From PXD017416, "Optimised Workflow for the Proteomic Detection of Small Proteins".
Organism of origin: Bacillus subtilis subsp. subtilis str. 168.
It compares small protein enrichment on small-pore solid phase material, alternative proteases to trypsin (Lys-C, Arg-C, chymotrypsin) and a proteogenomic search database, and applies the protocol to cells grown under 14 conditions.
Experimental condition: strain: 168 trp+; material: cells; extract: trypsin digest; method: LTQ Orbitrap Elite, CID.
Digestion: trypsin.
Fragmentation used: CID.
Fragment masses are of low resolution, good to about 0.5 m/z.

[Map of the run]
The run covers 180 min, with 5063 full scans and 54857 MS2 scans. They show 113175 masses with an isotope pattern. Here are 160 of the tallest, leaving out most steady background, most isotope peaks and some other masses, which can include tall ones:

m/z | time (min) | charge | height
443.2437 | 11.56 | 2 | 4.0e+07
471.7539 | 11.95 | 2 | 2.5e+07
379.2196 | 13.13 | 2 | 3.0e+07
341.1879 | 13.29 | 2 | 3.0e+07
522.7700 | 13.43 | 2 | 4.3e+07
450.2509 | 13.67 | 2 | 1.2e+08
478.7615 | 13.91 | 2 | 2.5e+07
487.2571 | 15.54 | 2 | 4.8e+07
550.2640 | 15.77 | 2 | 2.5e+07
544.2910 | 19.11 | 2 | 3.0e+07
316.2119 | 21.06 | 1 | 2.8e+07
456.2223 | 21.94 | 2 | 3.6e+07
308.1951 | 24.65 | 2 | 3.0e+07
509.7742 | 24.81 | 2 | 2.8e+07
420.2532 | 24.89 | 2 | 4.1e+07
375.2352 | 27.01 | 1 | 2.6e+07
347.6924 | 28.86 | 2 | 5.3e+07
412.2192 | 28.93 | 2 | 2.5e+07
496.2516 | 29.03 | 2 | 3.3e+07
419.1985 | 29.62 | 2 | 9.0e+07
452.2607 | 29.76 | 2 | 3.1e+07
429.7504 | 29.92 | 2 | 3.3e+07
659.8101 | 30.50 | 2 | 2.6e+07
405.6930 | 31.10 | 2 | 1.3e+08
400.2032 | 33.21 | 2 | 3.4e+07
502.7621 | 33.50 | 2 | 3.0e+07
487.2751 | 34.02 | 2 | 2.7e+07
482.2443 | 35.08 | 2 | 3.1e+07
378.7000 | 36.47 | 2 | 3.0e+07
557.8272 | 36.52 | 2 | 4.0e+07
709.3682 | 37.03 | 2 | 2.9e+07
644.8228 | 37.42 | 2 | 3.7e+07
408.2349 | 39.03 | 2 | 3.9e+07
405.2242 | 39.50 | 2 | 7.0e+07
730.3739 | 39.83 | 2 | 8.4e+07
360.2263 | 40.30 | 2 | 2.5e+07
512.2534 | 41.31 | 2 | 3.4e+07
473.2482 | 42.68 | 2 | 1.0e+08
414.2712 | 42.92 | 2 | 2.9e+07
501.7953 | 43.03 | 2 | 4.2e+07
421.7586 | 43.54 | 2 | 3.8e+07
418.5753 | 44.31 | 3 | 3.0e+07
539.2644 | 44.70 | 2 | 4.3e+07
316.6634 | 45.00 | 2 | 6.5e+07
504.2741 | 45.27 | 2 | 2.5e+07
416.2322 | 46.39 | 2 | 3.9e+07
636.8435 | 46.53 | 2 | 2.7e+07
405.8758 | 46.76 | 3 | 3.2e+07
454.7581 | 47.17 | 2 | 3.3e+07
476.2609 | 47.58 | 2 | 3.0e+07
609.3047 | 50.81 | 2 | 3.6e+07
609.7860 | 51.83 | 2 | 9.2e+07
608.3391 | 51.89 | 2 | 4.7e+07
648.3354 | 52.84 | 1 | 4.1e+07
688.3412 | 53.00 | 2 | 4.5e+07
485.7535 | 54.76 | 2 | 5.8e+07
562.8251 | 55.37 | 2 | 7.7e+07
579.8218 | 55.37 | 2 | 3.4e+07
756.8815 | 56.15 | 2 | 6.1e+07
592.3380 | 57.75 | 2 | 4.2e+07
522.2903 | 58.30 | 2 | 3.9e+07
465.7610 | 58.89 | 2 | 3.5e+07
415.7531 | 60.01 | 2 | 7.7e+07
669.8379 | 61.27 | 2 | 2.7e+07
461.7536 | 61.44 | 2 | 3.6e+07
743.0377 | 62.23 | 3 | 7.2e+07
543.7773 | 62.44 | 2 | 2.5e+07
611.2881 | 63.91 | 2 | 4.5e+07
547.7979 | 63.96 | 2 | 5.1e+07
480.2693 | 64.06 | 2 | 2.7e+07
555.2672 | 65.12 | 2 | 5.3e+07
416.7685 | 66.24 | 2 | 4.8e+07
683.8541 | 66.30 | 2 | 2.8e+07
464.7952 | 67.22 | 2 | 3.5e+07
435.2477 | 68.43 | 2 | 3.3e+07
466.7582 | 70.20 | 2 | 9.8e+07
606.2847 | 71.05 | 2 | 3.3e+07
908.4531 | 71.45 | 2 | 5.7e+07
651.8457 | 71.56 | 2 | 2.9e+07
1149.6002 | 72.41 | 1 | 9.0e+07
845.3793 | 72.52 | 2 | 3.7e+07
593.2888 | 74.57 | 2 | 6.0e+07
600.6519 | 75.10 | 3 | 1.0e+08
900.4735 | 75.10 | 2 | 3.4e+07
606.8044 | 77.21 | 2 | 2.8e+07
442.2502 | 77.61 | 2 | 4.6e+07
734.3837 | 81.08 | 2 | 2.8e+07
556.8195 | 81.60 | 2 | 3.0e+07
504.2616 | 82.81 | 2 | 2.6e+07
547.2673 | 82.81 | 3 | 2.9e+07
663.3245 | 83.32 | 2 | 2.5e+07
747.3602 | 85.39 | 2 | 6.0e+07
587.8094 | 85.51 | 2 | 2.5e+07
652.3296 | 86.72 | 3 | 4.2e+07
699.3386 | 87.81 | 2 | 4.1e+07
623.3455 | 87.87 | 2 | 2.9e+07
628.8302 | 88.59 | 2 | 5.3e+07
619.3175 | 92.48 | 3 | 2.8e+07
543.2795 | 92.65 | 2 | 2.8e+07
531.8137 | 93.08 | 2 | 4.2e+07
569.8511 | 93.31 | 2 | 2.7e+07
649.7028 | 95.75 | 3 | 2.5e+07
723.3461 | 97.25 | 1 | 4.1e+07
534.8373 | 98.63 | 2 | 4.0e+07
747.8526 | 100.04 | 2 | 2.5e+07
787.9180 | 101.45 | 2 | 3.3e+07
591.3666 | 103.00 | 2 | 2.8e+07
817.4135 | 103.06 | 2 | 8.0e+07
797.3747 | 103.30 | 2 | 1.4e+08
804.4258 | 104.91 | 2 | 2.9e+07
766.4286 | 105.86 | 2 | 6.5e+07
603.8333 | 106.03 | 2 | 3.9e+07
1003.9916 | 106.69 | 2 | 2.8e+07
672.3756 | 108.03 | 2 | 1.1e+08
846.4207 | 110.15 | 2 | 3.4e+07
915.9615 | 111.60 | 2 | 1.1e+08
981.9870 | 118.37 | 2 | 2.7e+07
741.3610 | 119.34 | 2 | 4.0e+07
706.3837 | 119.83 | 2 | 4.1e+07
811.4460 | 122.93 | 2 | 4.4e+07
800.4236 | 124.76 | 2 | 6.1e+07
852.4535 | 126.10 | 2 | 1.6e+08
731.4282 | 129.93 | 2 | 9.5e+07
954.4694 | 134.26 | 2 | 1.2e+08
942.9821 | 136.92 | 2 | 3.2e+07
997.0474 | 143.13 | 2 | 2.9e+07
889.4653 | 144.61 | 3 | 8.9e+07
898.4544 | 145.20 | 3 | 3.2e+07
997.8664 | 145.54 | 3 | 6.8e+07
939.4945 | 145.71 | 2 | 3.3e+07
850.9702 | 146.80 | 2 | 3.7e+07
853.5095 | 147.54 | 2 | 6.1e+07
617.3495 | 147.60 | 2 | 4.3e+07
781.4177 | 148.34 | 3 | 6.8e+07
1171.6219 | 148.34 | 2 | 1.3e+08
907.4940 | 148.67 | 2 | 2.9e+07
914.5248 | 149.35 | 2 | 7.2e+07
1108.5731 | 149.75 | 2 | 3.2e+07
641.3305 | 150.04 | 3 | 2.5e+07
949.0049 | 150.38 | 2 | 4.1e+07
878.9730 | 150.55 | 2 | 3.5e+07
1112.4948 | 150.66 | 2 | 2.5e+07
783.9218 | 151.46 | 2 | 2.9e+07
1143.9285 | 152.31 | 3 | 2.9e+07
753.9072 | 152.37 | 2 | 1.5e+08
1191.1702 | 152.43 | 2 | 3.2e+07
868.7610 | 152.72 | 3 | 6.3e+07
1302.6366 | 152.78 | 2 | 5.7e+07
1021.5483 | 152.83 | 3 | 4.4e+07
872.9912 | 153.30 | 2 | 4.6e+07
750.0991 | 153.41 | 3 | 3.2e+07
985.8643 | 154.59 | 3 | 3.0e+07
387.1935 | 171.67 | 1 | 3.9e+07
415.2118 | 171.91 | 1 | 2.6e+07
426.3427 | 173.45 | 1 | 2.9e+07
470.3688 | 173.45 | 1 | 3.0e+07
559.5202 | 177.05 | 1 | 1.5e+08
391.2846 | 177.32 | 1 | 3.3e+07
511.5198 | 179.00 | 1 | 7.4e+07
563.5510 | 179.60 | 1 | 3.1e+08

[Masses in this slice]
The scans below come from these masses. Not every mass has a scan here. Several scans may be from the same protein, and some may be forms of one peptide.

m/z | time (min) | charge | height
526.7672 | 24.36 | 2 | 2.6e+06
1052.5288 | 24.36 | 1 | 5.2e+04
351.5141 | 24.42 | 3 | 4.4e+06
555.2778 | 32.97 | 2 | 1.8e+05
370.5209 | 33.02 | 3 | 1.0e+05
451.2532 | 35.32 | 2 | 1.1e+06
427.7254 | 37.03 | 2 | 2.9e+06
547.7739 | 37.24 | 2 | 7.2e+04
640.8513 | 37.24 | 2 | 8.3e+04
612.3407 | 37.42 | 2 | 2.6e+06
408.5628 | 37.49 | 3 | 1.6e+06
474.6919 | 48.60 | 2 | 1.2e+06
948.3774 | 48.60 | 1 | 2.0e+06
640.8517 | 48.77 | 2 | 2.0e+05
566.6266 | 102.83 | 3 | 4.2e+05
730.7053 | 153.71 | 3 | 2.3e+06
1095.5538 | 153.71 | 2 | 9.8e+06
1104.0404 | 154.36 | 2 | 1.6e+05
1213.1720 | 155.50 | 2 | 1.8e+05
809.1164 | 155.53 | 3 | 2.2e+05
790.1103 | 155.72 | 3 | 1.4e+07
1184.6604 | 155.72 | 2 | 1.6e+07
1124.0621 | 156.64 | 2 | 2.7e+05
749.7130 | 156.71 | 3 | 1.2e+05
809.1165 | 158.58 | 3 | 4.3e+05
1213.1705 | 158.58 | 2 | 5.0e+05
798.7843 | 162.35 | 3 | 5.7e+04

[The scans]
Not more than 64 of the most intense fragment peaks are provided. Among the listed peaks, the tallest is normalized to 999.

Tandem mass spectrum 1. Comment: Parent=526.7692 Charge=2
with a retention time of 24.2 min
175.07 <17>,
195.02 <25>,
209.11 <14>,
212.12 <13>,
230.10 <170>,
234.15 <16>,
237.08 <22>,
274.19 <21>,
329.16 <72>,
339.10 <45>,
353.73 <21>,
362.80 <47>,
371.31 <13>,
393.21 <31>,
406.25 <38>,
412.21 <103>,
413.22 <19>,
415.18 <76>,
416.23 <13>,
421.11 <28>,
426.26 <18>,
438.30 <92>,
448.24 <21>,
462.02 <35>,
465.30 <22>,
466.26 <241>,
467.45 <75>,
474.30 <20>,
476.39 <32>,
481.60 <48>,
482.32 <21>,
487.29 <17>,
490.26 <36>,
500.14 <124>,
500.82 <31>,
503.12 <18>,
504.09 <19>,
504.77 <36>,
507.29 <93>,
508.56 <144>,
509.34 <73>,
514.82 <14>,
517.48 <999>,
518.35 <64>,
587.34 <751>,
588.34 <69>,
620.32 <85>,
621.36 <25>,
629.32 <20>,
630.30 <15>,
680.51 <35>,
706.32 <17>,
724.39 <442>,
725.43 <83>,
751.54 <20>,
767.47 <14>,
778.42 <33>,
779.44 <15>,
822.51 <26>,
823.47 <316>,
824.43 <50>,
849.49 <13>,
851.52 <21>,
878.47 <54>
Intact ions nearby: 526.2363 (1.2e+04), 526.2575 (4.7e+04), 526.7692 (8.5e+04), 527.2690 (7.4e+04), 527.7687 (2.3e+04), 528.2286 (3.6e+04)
Fragment assignments:
517.48	precursor-H2O(2+)
587.34	y4
724.39	y5
823.47	y6
466.26	b4
230.10	b2
412.21	y6(2+)
438.30	a4
725.43	y5+i
467.45	b4+i
329.16	b3
588.34	y4+i
878.47	b7
824.43	y6+i
362.80	y5(2+)
490.26	y3
476.39	y7(2+)
448.24	b4-H2O
Call: TQVHPWER - near certain, 99%
Protein: Glutamine synthetase (glnA, P12425)

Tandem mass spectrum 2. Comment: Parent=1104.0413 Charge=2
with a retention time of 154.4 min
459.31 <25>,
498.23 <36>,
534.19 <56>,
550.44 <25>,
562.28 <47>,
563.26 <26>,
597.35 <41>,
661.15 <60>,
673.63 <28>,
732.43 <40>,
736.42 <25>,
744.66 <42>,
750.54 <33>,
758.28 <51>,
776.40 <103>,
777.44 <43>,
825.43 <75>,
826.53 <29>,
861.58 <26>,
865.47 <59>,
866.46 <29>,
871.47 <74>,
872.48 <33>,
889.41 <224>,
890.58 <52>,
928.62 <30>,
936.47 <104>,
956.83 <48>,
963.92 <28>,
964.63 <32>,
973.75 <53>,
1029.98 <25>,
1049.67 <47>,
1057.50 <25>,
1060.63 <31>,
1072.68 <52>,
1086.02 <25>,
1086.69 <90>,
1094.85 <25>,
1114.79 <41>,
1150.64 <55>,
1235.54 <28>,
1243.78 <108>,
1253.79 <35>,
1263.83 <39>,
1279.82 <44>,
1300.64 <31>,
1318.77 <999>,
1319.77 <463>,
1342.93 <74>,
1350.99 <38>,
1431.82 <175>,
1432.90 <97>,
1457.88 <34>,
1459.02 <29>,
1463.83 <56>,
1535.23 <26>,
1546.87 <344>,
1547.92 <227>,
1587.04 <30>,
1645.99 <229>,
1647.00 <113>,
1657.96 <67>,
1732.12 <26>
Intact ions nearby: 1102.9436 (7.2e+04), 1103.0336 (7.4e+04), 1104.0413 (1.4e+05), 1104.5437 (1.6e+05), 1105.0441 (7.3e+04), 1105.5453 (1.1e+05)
Fragment assignments:
1318.77	y12
1319.77	y12+i
1546.87	y14
1645.99	y15
1547.92	y14+i
889.41	b8
1431.82	y13
1647.00	y15+i
936.47	y8
776.40	b7
1432.90	y13+i
871.47	b8-H2O
865.47	y7
1150.64	y10
890.58	b8+i
758.28	b7-H2O
1049.67	y9
562.28	b5
777.44	b7+i
1253.79	b12-H2O
1300.64	y12-H2O
866.46	y7+i
861.58	a8
736.42	y6
1057.50	b10
Call: M[Oxidation]EN[Deamidated]GIVDLPATLAEALEEFK - very likely, 85%
Protein: Glutamine synthetase (glnA, P12425)

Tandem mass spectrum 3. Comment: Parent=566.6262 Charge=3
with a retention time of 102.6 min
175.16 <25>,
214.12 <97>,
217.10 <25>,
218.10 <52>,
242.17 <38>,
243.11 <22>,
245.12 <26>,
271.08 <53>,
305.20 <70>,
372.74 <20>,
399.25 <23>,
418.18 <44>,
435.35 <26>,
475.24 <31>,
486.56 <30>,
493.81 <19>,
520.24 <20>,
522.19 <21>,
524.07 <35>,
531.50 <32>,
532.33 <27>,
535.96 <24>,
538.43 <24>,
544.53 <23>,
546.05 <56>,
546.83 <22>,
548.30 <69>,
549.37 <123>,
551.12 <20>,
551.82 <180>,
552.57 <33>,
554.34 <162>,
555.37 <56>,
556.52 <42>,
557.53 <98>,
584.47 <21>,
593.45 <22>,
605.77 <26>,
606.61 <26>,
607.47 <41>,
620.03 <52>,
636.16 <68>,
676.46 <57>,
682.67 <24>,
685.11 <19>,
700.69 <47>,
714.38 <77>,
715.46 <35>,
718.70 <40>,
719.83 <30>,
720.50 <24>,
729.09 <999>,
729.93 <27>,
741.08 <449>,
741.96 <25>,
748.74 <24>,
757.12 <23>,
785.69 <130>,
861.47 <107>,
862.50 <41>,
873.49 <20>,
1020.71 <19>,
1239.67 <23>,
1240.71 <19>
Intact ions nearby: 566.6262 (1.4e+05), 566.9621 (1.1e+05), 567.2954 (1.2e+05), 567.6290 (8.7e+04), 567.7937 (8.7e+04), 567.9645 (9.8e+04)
Fragment assignments:
729.09	y12(2+)
741.08	b12(2+)
785.69	y13(2+)
214.12	a2
676.46	b11(2+)
271.08	a3
218.10	y2
620.03	b10(2+)
607.47	y5
242.17	b2
873.49	y7
1020.71	y8
Call: [Carbamidomethyl]-ALGEHLFEHFIEAK - very likely, 85%
Protein: Glutamine synthetase (glnA, P12425)

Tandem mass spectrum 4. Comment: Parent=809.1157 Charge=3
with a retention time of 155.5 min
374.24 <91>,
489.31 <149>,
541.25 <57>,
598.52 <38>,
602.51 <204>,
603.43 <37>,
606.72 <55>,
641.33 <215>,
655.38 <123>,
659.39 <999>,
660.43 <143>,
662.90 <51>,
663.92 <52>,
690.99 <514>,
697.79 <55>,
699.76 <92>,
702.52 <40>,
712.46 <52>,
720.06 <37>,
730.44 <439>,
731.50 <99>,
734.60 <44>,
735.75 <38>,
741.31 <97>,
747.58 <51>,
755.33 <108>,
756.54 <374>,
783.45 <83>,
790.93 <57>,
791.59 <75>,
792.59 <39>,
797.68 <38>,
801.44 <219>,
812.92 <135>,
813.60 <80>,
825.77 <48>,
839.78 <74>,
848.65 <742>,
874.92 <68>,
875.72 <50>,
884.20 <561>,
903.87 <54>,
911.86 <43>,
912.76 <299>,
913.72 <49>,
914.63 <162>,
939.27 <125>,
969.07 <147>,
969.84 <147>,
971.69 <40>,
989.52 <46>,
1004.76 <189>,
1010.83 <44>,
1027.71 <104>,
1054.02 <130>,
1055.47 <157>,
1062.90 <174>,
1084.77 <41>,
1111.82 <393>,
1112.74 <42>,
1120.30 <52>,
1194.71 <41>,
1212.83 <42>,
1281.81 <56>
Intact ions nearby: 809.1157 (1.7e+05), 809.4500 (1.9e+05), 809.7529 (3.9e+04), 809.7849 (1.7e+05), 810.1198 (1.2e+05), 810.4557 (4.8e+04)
Fragment assignments:
659.39	y6
848.65	b17(2+)
884.20	b18(2+)
730.44	y7
912.76	b19(2+)
801.44	y8
641.33	y6-H2O or b13-H2O(2+)
602.51	y5
1062.90	y21(2+)
914.63	y9
1055.47	b21(2+)
489.31	y4
969.07	b20(2+)
660.43	y6+i
812.92	b16(2+)
655.38	b7
1027.71	y10
731.50	y7+i
699.76	y14(2+) or b14(2+)
783.45	y8-H2O
541.25	b6
712.46	y7-H2O
1120.30	y22(2+)
663.92	y13(2+)
1212.83	b12
1194.71	b12-H2O
603.43	y5+i
Call: SVDPAANPYLALSVLLAAGLD[Carbamidomethyl]GIK - toss-up, 55%; else SVDPAANPYLALSVLLAAGLDGIK[Carbamidomethyl] - long shot, 15%
Same sequence; the site is what is uncertain.
Protein: Glutamine synthetase (glnA, P12425), if the peptide is right

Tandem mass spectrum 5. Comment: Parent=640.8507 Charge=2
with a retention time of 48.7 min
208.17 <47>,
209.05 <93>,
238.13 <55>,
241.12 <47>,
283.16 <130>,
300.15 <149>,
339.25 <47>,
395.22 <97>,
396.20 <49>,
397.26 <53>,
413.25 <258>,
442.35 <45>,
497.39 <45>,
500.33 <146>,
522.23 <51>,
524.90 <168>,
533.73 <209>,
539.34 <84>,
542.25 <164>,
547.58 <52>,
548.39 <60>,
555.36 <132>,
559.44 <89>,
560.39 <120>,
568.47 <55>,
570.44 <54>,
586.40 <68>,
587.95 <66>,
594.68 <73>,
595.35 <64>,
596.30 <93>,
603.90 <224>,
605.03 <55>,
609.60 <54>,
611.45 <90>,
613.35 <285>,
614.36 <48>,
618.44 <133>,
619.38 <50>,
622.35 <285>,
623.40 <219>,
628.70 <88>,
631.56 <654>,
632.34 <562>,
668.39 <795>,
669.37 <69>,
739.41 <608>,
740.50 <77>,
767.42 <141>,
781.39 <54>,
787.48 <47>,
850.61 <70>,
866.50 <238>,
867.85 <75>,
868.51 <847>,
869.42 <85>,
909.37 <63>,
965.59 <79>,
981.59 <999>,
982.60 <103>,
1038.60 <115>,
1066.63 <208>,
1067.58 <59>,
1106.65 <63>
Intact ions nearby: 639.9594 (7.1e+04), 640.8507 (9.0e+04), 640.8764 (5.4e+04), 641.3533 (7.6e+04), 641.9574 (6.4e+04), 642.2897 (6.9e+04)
Fragment assignments:
981.59	y9
868.51	y8
668.39	y6
631.56	precursor-H2O(2+)
739.41	y7
613.35	b5
413.25	b3
542.25	b4
300.15	b2
500.33	y4
555.36	y10(2+)
283.16	b2-NH3
982.60	y9+i
395.22	b3-H2O
596.30	b5-NH3
869.42	y8+i
740.50	y7+i
669.37	y6+i
595.35	b5-H2O
1106.65	b10
781.39	b7
614.36	b5+i
Call: [Carbamidomethyl]-NKLEAPAPIDR - likely, 80%
Protein: Glutamine synthetase (glnA, P12425), if the peptide is right

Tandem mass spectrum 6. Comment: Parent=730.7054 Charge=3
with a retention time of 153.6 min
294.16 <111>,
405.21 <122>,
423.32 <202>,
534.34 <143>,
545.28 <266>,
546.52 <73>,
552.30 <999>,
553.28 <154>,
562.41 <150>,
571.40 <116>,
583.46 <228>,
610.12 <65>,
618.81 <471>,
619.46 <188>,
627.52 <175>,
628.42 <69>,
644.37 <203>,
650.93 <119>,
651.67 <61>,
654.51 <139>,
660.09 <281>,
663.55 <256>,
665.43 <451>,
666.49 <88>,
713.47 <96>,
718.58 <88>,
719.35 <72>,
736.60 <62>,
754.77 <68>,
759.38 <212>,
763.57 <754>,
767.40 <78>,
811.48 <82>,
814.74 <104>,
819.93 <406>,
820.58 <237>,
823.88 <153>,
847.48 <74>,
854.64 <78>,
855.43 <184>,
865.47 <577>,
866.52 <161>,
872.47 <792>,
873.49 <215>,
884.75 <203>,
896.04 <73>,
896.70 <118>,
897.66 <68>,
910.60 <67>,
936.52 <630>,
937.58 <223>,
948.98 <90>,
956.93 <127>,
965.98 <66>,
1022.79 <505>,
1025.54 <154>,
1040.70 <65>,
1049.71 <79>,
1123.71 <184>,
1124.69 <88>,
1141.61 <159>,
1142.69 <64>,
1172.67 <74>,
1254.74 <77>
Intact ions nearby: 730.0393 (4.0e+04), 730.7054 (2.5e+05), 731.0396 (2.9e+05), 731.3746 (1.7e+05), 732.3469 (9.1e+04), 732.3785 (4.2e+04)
Against scan 2, the neutral mass is about 16.97 Da lighter. Shared peaks include that scan's y6, y7, y8 and y9. Shifted by that mass: that scan's b5 to 545.28, b7 to 759.38, b8 to 872.47, b10 to 1040.70.
Fragment assignments:
552.30	y4
872.47	b8
763.57	b15(2+)
936.52	y8
865.47	y7
1022.79	b19(2+)
618.81	b12-H2O(2+)
665.43	y5
819.93	b16(2+)
660.09	y12(2+)
545.28	b5
663.55	b13(2+)
937.58	y8+i
873.49	b8+i
759.38	b7
644.37	b6
884.75	b17(2+)
423.32	y3
855.43	b8-NH3
866.52	y7+i
1141.61	b11
553.28	y4+i
823.88	y15(2+)
562.41	b11-H2O(2+)
534.34	y4-H2O
654.51	b13-H2O(2+)
405.21	y3-H2O
650.93	y12-H2O(2+)
571.40	b11(2+)
294.16	y2
948.98	b18(2+)
666.49	y5+i
1049.71	y9
1254.74	b12
847.48	y7-H2O
1040.70	b10
1142.69	b11+i
736.60	y6
Call: MENGIVDLPATLAEALEEFK - near certain, 99%
Protein: Glutamine synthetase (glnA, P12425)

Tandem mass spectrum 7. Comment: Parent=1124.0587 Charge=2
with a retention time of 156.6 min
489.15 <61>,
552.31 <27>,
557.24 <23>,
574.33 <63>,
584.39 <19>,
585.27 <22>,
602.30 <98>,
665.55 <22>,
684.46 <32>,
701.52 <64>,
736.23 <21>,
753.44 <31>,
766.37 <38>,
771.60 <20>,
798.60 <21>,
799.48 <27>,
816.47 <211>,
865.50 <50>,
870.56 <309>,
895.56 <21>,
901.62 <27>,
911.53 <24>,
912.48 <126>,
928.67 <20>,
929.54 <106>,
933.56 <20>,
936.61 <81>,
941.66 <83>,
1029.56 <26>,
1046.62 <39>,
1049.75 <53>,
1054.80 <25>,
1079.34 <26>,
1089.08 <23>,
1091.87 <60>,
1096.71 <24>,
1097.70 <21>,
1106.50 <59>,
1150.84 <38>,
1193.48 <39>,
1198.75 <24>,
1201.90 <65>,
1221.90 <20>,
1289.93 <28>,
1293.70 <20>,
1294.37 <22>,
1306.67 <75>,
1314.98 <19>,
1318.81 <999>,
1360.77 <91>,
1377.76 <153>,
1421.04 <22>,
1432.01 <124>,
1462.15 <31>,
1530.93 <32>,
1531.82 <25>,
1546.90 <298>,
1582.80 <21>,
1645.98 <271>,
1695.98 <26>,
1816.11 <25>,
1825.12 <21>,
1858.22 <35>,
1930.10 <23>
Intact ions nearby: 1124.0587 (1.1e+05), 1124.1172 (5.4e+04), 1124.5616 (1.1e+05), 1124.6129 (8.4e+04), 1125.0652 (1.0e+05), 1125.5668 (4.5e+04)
Relative to scan 6, the neutral mass is about 57.01 Da heavier. Recurring here: scan 6's y4, y5, y7, y8 and y9. Moved by the same mass: that scan's b5 to 602.30, b6 to 701.52, b7 to 816.47, b8 to 929.54, b11 to 1198.75.
Fragment assignments:
1318.81	y12
1546.90	y14
1645.98	y15
816.47	b7
912.48	b8-NH3
1432.01	y13
929.54	b8
602.30	b5
936.61	y8
701.52	b6
574.33	a5
489.15	b4
1049.75	y9
865.50	y7
1150.84	y10
684.46	b6-NH3
552.31	y4
901.62	a8
799.48	b7-NH3
1695.98	b16
1816.11	y17
1198.75	b11
911.53	b8-H2O
1930.10	y18
665.55	y5
585.27	b5-NH3
1825.12	b17
1582.80	b15
1293.70	b12-H2O
584.39	b5-H2O
Call: [Carbamidomethyl]-MENGIVDLPATLAEALEEFK - likely, 70%; else ME[Carbamidomethyl]NGIVDLPATLAEALEEFK - long shot, 10%; else M[Carbamidomethyl]ENGIVDLPATLAEALEEFK - long shot, 10%
Same sequence; the site is what is uncertain.
Protein: Glutamine synthetase (glnA, P12425)

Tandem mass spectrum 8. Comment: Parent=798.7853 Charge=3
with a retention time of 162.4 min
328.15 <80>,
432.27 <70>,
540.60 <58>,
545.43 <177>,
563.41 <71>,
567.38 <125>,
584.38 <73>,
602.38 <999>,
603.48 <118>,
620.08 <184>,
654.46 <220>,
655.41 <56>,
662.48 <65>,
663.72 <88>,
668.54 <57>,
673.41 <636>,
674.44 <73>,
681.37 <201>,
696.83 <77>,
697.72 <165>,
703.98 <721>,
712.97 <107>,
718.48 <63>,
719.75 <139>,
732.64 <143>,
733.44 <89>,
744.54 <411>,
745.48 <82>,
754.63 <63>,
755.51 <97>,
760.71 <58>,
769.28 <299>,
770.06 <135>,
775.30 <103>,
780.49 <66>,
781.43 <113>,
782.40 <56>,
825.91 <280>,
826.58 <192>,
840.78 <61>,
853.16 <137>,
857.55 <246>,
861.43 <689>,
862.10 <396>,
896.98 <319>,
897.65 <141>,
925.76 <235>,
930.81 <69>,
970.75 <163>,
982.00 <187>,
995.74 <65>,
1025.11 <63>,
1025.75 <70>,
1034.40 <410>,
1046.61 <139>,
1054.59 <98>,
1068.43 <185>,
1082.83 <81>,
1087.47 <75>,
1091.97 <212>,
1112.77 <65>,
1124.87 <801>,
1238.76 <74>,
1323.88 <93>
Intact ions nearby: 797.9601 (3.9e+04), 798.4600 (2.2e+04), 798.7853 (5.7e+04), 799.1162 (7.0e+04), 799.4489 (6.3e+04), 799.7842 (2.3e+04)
Fragment assignments:
602.38	y6
1124.87	b23(2+)
703.98	b14-H2O(2+)
861.43	b17(2+)
673.41	y7
744.54	y8
1034.40	y21(2+)
896.98	b18(2+)
825.91	b16(2+)
857.55	y9
925.76	b19(2+)
654.46	b13-H2O(2+)
1091.97	y22(2+)
681.37	b7
982.00	b20(2+)
1068.43	b22(2+)
620.08	b12(2+)
545.43	y5
970.75	y10
567.38	b6
603.48	y6+i
712.97	b14(2+)
1054.59	b10
1323.88	y14-NH3
663.72	b13(2+)
745.48	y8+i
1082.83	y22-H2O(2+)
328.15	b3
1238.76	b12
674.44	y7+i
584.38	y6-H2O
432.27	y4
718.48	y15-H2O(2+)
1025.11	y21-H2O(2+)
Call: [Delta:H(2)C(2)]-SVDPAANPYLALSVLLAAGLDGIK - likely, 75%
Protein: Glutamine synthetase (glnA, P12425), if the peptide is right

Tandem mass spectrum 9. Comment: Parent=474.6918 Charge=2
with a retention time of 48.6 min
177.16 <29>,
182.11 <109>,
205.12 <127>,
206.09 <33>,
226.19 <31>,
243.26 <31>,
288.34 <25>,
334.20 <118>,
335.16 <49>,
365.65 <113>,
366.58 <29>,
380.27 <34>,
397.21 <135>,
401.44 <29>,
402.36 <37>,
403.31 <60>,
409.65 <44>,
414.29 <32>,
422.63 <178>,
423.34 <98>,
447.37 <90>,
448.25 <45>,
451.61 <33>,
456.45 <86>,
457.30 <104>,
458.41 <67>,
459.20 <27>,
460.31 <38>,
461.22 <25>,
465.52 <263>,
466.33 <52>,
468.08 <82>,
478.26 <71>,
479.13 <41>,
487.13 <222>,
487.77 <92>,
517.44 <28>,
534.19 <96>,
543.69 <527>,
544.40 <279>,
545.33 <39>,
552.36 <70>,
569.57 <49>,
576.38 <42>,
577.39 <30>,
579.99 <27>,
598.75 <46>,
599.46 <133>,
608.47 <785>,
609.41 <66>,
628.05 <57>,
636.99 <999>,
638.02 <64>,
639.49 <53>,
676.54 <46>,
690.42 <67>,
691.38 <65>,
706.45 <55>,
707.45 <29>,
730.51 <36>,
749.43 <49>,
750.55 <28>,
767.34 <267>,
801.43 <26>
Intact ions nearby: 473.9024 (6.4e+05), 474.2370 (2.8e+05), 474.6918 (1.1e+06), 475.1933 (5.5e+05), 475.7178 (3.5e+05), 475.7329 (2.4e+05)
Fragment assignments:
767.34	b6
465.52	precursor-H2O(2+)
397.21	y3
182.11	y1
534.19	b4-H2O
552.36	b4
403.31	b3-H2O
749.43	b6-H2O
380.27	y3-NH3
750.55	b6-H2O+i
801.43	y6-H2O
Call: EQYMSQY - very likely, 85%
Protein: Glutamine synthetase (glnA, P12425)

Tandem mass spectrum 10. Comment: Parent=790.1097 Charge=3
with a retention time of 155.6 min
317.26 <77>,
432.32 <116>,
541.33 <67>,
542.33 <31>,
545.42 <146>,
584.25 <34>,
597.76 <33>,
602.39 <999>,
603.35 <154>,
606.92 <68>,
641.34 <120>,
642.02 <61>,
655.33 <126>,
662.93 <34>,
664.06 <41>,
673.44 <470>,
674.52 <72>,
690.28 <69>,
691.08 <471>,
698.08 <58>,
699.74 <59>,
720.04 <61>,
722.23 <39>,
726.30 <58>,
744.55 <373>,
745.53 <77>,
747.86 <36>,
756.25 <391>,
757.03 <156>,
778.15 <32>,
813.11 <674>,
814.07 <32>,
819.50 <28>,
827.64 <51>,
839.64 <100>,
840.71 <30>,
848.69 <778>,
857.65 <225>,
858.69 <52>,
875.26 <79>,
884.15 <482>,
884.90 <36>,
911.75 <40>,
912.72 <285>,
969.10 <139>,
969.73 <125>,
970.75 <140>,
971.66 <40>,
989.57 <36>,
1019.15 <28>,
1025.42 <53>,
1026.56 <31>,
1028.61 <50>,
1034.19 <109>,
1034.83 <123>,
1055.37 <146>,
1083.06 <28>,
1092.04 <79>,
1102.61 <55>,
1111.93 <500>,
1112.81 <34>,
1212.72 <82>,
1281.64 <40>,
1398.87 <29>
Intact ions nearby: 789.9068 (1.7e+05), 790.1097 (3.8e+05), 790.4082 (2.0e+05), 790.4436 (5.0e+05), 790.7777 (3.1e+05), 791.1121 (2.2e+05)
Fragment assignments:
602.39	y6
848.69	b17(2+)
813.11	b16(2+)
1111.93	b23(2+)
884.15	b18(2+)
691.08	b14-H2O(2+)
673.44	y7
756.25	b15(2+)
744.55	y8
912.72	b19(2+)
857.65	y9 or y17(2+)
603.35	y6+i
545.42	y5
1055.37	b22(2+)
970.75	y10
969.10	b20(2+)
655.33	b7
641.34	b13-H2O(2+)
432.32	y4
1034.19	y21(2+)
839.64	b17-H2O(2+) or y9-H2O
1212.72	b12
875.26	b18-H2O(2+)
745.53	y8+i
317.26	y3
674.52	y7+i
606.92	b12(2+)
541.33	b6
1028.61	b10
971.66	y10+i
542.33	b6+i
1398.87	b14
Call: SVDPAANPYLALSVLLAAGLDGIK - near certain, 99%
Protein: Glutamine synthetase (glnA, P12425)

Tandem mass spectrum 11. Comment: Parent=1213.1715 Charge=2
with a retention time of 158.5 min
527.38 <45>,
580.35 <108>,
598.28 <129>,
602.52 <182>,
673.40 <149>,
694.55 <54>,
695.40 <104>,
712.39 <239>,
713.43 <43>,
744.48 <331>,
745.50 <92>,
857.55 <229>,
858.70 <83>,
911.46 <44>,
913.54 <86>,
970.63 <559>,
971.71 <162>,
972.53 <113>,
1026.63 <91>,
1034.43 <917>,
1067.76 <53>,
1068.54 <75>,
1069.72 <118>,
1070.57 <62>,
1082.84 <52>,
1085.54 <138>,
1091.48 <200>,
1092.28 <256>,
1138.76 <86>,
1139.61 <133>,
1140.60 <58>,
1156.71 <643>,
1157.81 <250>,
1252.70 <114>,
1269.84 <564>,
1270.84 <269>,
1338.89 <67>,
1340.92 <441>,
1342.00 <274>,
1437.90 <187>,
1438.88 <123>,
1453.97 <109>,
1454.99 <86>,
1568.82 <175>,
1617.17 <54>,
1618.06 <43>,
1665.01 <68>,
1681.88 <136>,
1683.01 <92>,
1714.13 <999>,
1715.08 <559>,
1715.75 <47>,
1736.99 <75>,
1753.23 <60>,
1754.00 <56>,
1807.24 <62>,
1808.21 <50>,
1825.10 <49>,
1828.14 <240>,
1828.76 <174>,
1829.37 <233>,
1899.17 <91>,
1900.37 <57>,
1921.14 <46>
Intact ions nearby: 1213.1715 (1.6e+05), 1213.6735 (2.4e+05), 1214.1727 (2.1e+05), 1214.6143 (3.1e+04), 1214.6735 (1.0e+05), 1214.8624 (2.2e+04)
Relative to scan 10, the neutral mass is about 57.02 Da heavier. The peaks in common include scan 10's y6, y7, y8, y10 and y21(2+). Shifted by that mass: scan 10's b6 to 598.28, b7 to 712.39, b10 to 1085.54.
Fragment assignments:
1714.13	y17
1034.43	y21(2+)
1156.71	y12
1269.84	y13
970.63	y10
1715.08	y17+i
1340.92	y14
744.48	y8
1342.00	y14+i
1270.84	y13+i
1157.81	y12+i
1828.14	y18
712.39	b7
857.55	y9
602.52	y6
1568.82	b15
971.71	y10+i
673.40	y7
1085.54	b10
1681.88	b16
1139.61	b11-NH3
598.28	b6
1069.72	y11
1252.70	b12-NH3
972.53	b9
1453.97	y15
580.35	b6-H2O
695.40	b7-NH3
1683.01	b16+i
745.50	y8+i
1899.17	y19
1138.76	y12-H2O
1454.99	y15+i
858.70	y9+i
1068.54	b10-NH3
1665.01	b16-NH3
1070.57	y11+i
1140.60	b11-NH3+i
1900.37	y19+i
1617.17	y16
694.55	b7-H2O
1067.76	b10-H2O
1082.84	y22-H2O(2+)
713.43	b7+i
1618.06	y16+i
Call: [Carbamidomethyl]-SVDPAANPYLALSVLLAAGLDGIK - toss-up, 50%
Protein: Glutamine synthetase (glnA, P12425), if the peptide is right

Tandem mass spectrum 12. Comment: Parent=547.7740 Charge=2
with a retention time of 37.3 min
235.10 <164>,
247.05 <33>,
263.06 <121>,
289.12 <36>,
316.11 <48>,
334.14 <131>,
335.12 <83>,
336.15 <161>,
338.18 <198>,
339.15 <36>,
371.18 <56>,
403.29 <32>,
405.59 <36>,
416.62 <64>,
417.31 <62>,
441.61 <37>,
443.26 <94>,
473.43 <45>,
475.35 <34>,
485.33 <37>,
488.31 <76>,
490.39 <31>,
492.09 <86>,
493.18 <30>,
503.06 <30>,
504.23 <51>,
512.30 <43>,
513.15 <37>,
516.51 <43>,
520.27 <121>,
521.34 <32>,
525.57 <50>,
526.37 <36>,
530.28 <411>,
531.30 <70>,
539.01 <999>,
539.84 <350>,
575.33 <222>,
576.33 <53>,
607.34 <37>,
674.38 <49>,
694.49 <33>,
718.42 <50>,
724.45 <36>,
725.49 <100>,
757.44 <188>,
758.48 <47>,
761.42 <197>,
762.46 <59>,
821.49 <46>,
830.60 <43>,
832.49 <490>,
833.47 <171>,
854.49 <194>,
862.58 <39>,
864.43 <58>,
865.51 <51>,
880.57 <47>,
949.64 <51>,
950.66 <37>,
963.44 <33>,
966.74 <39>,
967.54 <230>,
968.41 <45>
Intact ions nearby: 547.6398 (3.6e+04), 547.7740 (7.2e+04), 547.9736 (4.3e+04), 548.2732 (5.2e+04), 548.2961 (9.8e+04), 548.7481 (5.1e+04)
Fragment assignments:
539.01	precursor-H2O(2+)
832.49	y7
575.33	y5
761.42	y6
833.47	y7+i
235.10	a2
334.14	b3
520.27	b4
263.06	b2
488.31	y4
417.31	y3
762.46	y6+i
576.33	y5+i
316.11	b3-H2O
607.34	b5
289.12	y2
521.34	b4+i
Call: YVAWSAQNR - near certain, 99%
Protein: Glutamine synthetase (glnA, P12425)

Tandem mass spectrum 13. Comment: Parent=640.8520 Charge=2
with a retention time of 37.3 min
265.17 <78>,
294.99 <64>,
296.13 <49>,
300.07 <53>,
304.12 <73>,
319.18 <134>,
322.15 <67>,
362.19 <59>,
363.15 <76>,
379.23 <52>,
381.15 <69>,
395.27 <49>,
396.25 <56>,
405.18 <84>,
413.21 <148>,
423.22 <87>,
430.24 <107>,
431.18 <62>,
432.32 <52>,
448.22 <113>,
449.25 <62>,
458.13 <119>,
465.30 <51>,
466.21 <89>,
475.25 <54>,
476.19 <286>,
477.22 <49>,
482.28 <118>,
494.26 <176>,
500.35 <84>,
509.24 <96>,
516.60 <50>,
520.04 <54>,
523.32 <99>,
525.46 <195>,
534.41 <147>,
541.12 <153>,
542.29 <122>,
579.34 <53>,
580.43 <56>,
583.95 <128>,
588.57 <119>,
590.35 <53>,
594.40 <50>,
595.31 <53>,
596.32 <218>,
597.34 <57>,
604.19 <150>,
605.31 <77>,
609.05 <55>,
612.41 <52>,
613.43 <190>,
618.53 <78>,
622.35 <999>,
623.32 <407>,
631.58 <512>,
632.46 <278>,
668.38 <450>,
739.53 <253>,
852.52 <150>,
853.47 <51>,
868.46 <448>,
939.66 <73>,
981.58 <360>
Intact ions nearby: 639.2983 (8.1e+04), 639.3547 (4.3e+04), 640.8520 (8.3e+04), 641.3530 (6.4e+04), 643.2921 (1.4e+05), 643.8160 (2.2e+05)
Fragment assignments:
631.58	precursor-H2O(2+)
668.38	y6
868.46	y8
981.58	y9
739.53	y7
596.32	b5-NH3
613.43	b5
413.21	b3
583.95	y10(2+)
542.29	b4
482.28	y4-H2O or y9-H2O(2+)
500.35	y4
597.34	b5-NH3+i
396.25	b3-NH3
595.31	b5-H2O
300.07	b2
395.27	b3-H2O
Call: NK[Carbamidomethyl]LEAPAPIDR - toss-up, 45%; else [Carbamidomethyl]-NKLEAPAPIDR - long shot, 25%
Same sequence; the site is what is uncertain.
Protein: Glutamine synthetase (glnA, P12425), if the peptide is right

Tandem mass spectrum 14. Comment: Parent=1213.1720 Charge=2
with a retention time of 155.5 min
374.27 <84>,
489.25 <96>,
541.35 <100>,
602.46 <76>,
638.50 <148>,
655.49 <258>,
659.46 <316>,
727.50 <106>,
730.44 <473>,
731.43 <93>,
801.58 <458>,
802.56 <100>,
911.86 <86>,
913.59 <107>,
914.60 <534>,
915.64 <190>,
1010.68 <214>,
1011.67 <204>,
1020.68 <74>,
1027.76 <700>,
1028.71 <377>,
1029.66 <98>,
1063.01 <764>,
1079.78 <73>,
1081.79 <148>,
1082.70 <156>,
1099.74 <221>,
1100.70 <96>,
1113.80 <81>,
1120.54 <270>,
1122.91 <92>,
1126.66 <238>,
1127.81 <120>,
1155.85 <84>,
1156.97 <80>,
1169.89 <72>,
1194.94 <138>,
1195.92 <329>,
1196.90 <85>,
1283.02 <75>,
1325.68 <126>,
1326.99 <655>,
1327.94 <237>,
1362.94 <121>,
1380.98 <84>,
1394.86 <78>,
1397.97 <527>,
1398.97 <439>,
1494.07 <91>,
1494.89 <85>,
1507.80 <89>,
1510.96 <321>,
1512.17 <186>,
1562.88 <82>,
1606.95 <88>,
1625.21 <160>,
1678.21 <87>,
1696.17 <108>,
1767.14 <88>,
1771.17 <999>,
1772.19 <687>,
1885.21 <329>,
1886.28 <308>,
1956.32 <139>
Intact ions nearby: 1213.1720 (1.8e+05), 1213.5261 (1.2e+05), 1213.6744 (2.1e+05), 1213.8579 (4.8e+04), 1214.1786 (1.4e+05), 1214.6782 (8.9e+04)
Relative to scan 10, the neutral mass is about 57.02 Da heavier. The peaks in common include that scan's b6 and b7. Shifted by that mass: scan 10's y4 to 489.25, y5 to 602.46, y6 to 659.46, y7 to 730.44, y8 to 801.58.
Fragment assignments:
1771.17	y17
1063.01	y21(2+)
1027.76	y10
1772.19	y17+i
1326.99	y13
914.60	y9
1397.97	y14
730.44	y7
801.58	y8
1398.97	y14+i
1885.21	y18
1510.96	y15
659.46	y6
1886.28	y18+i
1120.54	y22(2+)
655.49	b7
1126.66	y11
1327.94	y13+i
1099.74	b11
1010.68	b10-H2O or y10-NH3
1625.21	b16
1082.70	b11-NH3
638.50	b7-NH3
1081.79	b11-H2O
1956.32	y19
1127.81	y11+i
1696.17	b17
541.35	b6
802.56	y8+i
1100.70	b11+i
489.25	y4
731.43	y7+i
1494.07	b15-H2O or y15-NH3
1606.95	b16-H2O
1767.14	b18
1678.21	b17-H2O
1380.98	y14-NH3 or b14-H2O
602.46	y5
1283.02	b13-NH3
1169.89	y23(2+)
Call: SVDPAANPYLALSVLLAAGLD[Carbamidomethyl]GIK - toss-up, 60%; else SVDPAANPYLALSVLLAAGLDGIK[Carbamidomethyl] - long shot, 10%
Same sequence; the site is what is uncertain.
Protein: Glutamine synthetase (glnA, P12425), if the peptide is right

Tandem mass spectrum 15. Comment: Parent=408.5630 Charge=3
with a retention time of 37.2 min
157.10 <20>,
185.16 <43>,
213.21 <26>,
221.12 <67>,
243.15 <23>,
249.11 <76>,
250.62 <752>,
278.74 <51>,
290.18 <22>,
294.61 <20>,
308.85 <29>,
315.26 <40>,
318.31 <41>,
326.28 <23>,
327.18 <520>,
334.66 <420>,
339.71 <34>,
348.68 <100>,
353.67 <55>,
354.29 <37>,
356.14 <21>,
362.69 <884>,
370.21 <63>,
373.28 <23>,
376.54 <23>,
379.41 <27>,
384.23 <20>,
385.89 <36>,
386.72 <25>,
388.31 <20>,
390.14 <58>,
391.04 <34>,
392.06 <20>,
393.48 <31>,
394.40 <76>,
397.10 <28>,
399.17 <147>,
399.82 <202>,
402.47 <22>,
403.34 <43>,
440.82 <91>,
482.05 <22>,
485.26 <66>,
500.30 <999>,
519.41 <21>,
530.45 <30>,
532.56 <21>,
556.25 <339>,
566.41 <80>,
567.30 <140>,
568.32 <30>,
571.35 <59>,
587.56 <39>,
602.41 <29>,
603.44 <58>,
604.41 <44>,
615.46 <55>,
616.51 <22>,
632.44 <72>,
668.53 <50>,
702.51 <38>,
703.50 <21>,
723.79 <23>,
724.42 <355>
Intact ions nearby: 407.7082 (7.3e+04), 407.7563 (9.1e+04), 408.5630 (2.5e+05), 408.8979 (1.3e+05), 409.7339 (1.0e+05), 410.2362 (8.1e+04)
Fragment assignments:
500.30	y4
362.69	b7(2+)
250.62	y4(2+)
327.18	b6(2+)
334.66	y6(2+)
724.42	b7
556.25	b5
485.26	b4
571.35	y5
403.34	y3
290.18	y2
157.10	y1-H2O
Call: NKLEAPAPIDR - near certain, 99%
Protein: Glutamine synthetase (glnA, P12425)

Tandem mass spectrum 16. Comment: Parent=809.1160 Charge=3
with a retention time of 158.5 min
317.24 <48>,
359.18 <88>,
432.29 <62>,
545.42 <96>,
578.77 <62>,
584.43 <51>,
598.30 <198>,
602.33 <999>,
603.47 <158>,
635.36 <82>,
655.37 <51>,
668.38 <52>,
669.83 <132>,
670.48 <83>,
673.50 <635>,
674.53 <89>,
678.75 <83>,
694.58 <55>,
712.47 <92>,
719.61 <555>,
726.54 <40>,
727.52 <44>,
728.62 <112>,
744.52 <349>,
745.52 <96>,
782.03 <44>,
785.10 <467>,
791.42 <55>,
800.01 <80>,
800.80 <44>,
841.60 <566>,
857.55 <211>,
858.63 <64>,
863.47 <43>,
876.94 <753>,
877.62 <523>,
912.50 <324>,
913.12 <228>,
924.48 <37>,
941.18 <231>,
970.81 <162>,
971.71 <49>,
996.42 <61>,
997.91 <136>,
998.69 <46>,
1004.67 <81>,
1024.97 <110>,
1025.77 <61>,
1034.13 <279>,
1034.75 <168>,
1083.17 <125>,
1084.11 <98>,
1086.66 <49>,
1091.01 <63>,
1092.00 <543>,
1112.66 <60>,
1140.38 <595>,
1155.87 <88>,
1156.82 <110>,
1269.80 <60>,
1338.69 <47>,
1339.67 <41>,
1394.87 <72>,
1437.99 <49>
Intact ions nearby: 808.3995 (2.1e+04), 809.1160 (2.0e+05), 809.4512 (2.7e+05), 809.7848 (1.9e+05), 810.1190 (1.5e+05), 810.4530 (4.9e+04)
Compared with scan 10, the neutral mass is about 57.02 Da heavier. Shared peaks include that scan's y3, y4, y5, y6, y7, y8, y10 and y21(2+). Moved by the same mass, divided by the ion's charge: scan 10's b6 to 598.30, b7 to 712.47, b15(2+) to 785.10, b16(2+) to 841.60, b17(2+) to 876.94.
Fragment assignments:
602.33	y6
876.94	b17(2+)
673.50	y7
1140.38	b23(2+)
841.60	b16(2+)
719.61	b14-H2O(2+)
1092.00	y22(2+)
785.10	b15(2+)
744.52	y8
912.50	b18(2+)
1034.13	y21(2+)
941.18	b19(2+) or y19-H2O(2+)
857.55	y9
598.30	b6
970.81	y10
603.47	y6+i
997.91	b20(2+)
728.62	b14(2+)
1156.82	y12
545.42	y5
745.52	y8+i
712.47	b7
674.53	y7+i
359.18	b3
678.75	b13(2+)
635.36	b12(2+) or y13(2+)
800.01	y16-H2O(2+)
858.63	y9+i
432.29	y4
791.42	b8-H2O
655.37	y7-H2O
584.43	y6-H2O
971.71	y10+i
317.24	y3
1338.69	b13-H2O
1339.67	b13-H2O+i
726.54	y8-H2O
Call: [Carbamidomethyl]-SVDPAANPYLALSVLLAAGLDGIK - likely, 65%
Protein: Glutamine synthetase (glnA, P12425), if the peptide is right

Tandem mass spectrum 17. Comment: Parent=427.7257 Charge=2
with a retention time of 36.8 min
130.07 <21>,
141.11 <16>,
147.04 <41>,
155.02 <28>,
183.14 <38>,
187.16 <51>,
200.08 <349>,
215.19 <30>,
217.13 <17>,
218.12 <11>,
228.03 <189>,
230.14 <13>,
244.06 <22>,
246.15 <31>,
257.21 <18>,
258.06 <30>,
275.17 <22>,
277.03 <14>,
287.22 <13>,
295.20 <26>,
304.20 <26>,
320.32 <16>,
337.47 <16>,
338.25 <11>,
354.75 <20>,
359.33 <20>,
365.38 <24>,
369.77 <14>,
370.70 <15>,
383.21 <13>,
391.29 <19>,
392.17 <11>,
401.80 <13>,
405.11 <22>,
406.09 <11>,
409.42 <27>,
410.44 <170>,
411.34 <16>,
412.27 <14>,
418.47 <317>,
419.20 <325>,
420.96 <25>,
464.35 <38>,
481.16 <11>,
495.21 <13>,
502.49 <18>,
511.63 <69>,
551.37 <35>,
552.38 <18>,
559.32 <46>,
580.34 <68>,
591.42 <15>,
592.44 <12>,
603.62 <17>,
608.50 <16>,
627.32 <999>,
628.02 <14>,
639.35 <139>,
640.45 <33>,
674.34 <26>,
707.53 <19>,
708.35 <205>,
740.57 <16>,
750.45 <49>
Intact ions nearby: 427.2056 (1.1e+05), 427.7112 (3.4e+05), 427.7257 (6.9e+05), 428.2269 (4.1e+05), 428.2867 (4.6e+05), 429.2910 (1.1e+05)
Fragment assignments:
627.32	y5
200.08	a2
419.20	precursor-H2O(2+)
708.35	b6
228.03	b2
147.04	y1
464.35	y4
365.38	y3
130.07	y1-NH3
Call: NIYVMSK - toss-up, 55%
Protein: Glutamine synthetase (glnA, P12425), if the peptide is right

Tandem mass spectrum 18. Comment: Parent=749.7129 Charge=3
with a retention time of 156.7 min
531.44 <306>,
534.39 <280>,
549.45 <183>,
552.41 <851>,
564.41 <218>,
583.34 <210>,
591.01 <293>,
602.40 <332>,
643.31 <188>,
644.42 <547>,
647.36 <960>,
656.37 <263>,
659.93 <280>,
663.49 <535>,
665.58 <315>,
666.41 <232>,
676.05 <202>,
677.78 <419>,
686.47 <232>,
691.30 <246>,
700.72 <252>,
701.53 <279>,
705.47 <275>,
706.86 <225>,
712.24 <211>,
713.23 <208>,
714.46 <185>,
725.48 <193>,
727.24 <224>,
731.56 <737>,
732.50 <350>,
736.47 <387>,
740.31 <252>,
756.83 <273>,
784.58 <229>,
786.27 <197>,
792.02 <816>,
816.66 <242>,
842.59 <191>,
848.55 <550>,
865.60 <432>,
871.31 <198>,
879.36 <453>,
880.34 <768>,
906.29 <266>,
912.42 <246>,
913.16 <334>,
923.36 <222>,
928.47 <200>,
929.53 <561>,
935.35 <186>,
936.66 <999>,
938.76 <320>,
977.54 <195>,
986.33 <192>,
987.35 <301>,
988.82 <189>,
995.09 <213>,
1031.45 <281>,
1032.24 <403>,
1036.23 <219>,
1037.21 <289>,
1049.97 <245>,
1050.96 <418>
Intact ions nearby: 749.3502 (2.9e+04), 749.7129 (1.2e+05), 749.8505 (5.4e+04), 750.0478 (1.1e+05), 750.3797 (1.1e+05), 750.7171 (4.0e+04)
Compared with scan 6, this peptide measures about 57.02 Da heavier. The peaks in common include that scan's y4, y5, y6, y7, y8 and y12(2+). Moved by the same mass, divided by the ion's charge: scan 6's b5 to 602.40, b6 to 701.53, b8 to 929.53, b15(2+) to 792.02, b16(2+) to 848.55.
Fragment assignments:
936.66	y8
552.41	y4
792.02	b15(2+)
880.34	y16(2+)
929.53	b8
848.55	b16(2+)
865.60	y7
736.47	y6
913.16	b17(2+)
602.40	b5
665.58	y5
534.39	y4-H2O
659.93	y12(2+)
701.53	b6
656.37	b12(2+)
977.54	b18(2+)
549.45	b10(2+)
Call: [Carbamidomethyl]-MENGIVDLPATLAEALEEFK - toss-up, 60%
Protein: Glutamine synthetase (glnA, P12425), if the peptide is right

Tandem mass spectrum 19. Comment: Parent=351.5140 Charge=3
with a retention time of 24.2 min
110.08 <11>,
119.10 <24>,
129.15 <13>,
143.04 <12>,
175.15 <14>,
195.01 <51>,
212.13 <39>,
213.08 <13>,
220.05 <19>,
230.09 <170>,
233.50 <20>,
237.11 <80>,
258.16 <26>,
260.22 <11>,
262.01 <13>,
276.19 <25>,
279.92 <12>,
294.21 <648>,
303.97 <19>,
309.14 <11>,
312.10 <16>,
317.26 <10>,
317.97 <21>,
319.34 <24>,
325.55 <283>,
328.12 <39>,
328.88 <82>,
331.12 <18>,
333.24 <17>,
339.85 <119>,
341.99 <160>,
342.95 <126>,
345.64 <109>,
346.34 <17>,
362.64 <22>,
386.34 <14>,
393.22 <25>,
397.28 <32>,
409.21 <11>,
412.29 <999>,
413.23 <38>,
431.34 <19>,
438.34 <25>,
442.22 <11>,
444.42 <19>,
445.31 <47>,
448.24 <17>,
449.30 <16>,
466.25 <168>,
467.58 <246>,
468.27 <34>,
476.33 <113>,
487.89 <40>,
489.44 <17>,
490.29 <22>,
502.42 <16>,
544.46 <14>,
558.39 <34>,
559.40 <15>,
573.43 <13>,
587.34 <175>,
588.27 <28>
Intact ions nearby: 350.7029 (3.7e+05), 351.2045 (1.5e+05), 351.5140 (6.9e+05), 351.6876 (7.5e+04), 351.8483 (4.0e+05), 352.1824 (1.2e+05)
Same neutral mass as scan 1, in a different charge state and at about the same time. Recurring here: that scan's b2, b4, y3, y4, y5(2+), y6(2+) and y7(2+).
Fragment assignments:
412.29	y6(2+)
294.21	y4(2+)
587.34	y4
230.09	b2
466.25	b4
476.33	y7(2+)
345.64	precursor-H2O(3+)
212.13	b2-H2O
588.27	y4+i
490.29	y3
362.64	y5(2+)
Call: TQVHPWER - near certain, 99%
Protein: Glutamine synthetase (glnA, P12425)

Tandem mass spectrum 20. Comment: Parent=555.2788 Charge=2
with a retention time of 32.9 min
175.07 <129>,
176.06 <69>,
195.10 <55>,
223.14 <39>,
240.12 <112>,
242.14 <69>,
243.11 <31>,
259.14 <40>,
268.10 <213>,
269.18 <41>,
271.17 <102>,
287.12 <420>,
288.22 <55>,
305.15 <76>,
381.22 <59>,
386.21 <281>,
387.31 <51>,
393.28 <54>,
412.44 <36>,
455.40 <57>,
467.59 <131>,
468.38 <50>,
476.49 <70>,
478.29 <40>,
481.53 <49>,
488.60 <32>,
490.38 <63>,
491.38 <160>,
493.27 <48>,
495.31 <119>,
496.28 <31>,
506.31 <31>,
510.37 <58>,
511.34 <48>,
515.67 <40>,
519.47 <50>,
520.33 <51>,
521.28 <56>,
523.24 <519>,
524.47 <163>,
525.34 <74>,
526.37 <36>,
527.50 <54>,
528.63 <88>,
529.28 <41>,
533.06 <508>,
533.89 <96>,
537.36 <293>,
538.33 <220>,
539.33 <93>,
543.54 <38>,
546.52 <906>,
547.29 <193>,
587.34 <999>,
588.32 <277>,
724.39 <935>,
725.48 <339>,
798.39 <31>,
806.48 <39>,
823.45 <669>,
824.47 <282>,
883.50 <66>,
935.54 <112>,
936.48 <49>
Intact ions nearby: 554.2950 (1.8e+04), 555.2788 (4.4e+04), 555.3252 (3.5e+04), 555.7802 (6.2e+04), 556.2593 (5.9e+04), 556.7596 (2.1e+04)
Against scan 1, this peptide measures about 57.02 Da heavier. The peaks in common include scan 1's y3, y4, y5 and y6. Moved by the same mass: that scan's b2 to 287.12, b3 to 386.21, b4 to 523.24, b7 to 935.54.
Fragment assignments:
587.34	y4
724.39	y5
546.52	precursor-H2O(2+)
823.45	y6
523.24	b4
287.12	b2
725.48	y5+i
824.47	y6+i
386.21	b3
588.32	y4+i
175.07	y1
495.31	a4
935.54	b7
490.38	y3
387.31	b3+i
936.48	b7+i
259.14	a2
506.31	b4-NH3
Call: [Carbamidomethyl]-TQVHPWER - very likely, 85%
Protein: Glutamine synthetase (glnA, P12425)

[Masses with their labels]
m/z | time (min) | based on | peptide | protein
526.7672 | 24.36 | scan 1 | TQVHPWER | glnA
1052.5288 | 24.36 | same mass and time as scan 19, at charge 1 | TQVHPWER | glnA
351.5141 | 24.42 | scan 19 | TQVHPWER | glnA
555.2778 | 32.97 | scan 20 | [Carbamidomethyl]-TQVHPWER | glnA
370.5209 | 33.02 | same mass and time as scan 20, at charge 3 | [Carbamidomethyl]-TQVHPWER | glnA
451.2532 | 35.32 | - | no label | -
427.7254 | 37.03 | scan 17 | NIYVMSK (uncertain) | glnA, if the peptide is right
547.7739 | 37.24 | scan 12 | YVAWSAQNR | glnA
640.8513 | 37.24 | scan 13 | NK[Carbamidomethyl]LEAPAPIDR (only a guess) | glnA, if the peptide is right
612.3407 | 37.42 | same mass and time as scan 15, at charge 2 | NKLEAPAPIDR | glnA
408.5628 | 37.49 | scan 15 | NKLEAPAPIDR | glnA
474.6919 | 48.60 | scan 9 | EQYMSQY | glnA
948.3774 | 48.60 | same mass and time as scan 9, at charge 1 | EQYMSQY | glnA
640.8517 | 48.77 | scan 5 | [Carbamidomethyl]-NKLEAPAPIDR (uncertain) | glnA, if the peptide is right
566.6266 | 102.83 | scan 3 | [Carbamidomethyl]-ALGEHLFEHFIEAK | glnA
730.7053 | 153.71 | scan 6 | MENGIVDLPATLAEALEEFK | glnA
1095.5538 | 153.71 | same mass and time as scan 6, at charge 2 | MENGIVDLPATLAEALEEFK | glnA
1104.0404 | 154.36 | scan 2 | M[Oxidation]EN[Deamidated]GIVDLPATLAEALEEFK | glnA
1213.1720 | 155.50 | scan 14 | SVDPAANPYLALSVLLAAGLD[Carbamidomethyl]GIK (uncertain) | glnA, if the peptide is right
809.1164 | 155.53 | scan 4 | SVDPAANPYLALSVLLAAGLD[Carbamidomethyl]GIK (uncertain) | glnA, if the peptide is right
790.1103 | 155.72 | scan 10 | SVDPAANPYLALSVLLAAGLDGIK | glnA
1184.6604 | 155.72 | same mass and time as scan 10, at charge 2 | SVDPAANPYLALSVLLAAGLDGIK | glnA
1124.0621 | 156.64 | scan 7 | [Carbamidomethyl]-MENGIVDLPATLAEALEEFK (site uncertain) | glnA
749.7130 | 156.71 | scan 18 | [Carbamidomethyl]-MENGIVDLPATLAEALEEFK (uncertain) | glnA, if the peptide is right
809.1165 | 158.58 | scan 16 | [Carbamidomethyl]-SVDPAANPYLALSVLLAAGLDGIK (uncertain) | glnA, if the peptide is right
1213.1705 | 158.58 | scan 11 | [Carbamidomethyl]-SVDPAANPYLALSVLLAAGLDGIK (uncertain) | glnA, if the peptide is right
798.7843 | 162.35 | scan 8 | [Delta:H(2)C(2)]-SVDPAANPYLALSVLLAAGLDGIK (uncertain) | glnA, if the peptide is right

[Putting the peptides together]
- Scans 1, 2, 3, 6, 7, 9, 10, 12, 15, 19 and 20: 7 peptides of Glutamine synthetase (glnA, P12425). These scans cover residues 308-316, 336-370, 381-400, 408-421 and 430-444 of its 444 residues. Scans 4, 5, 8, 11, 13, 14, 16, 17 and 18 may belong here too.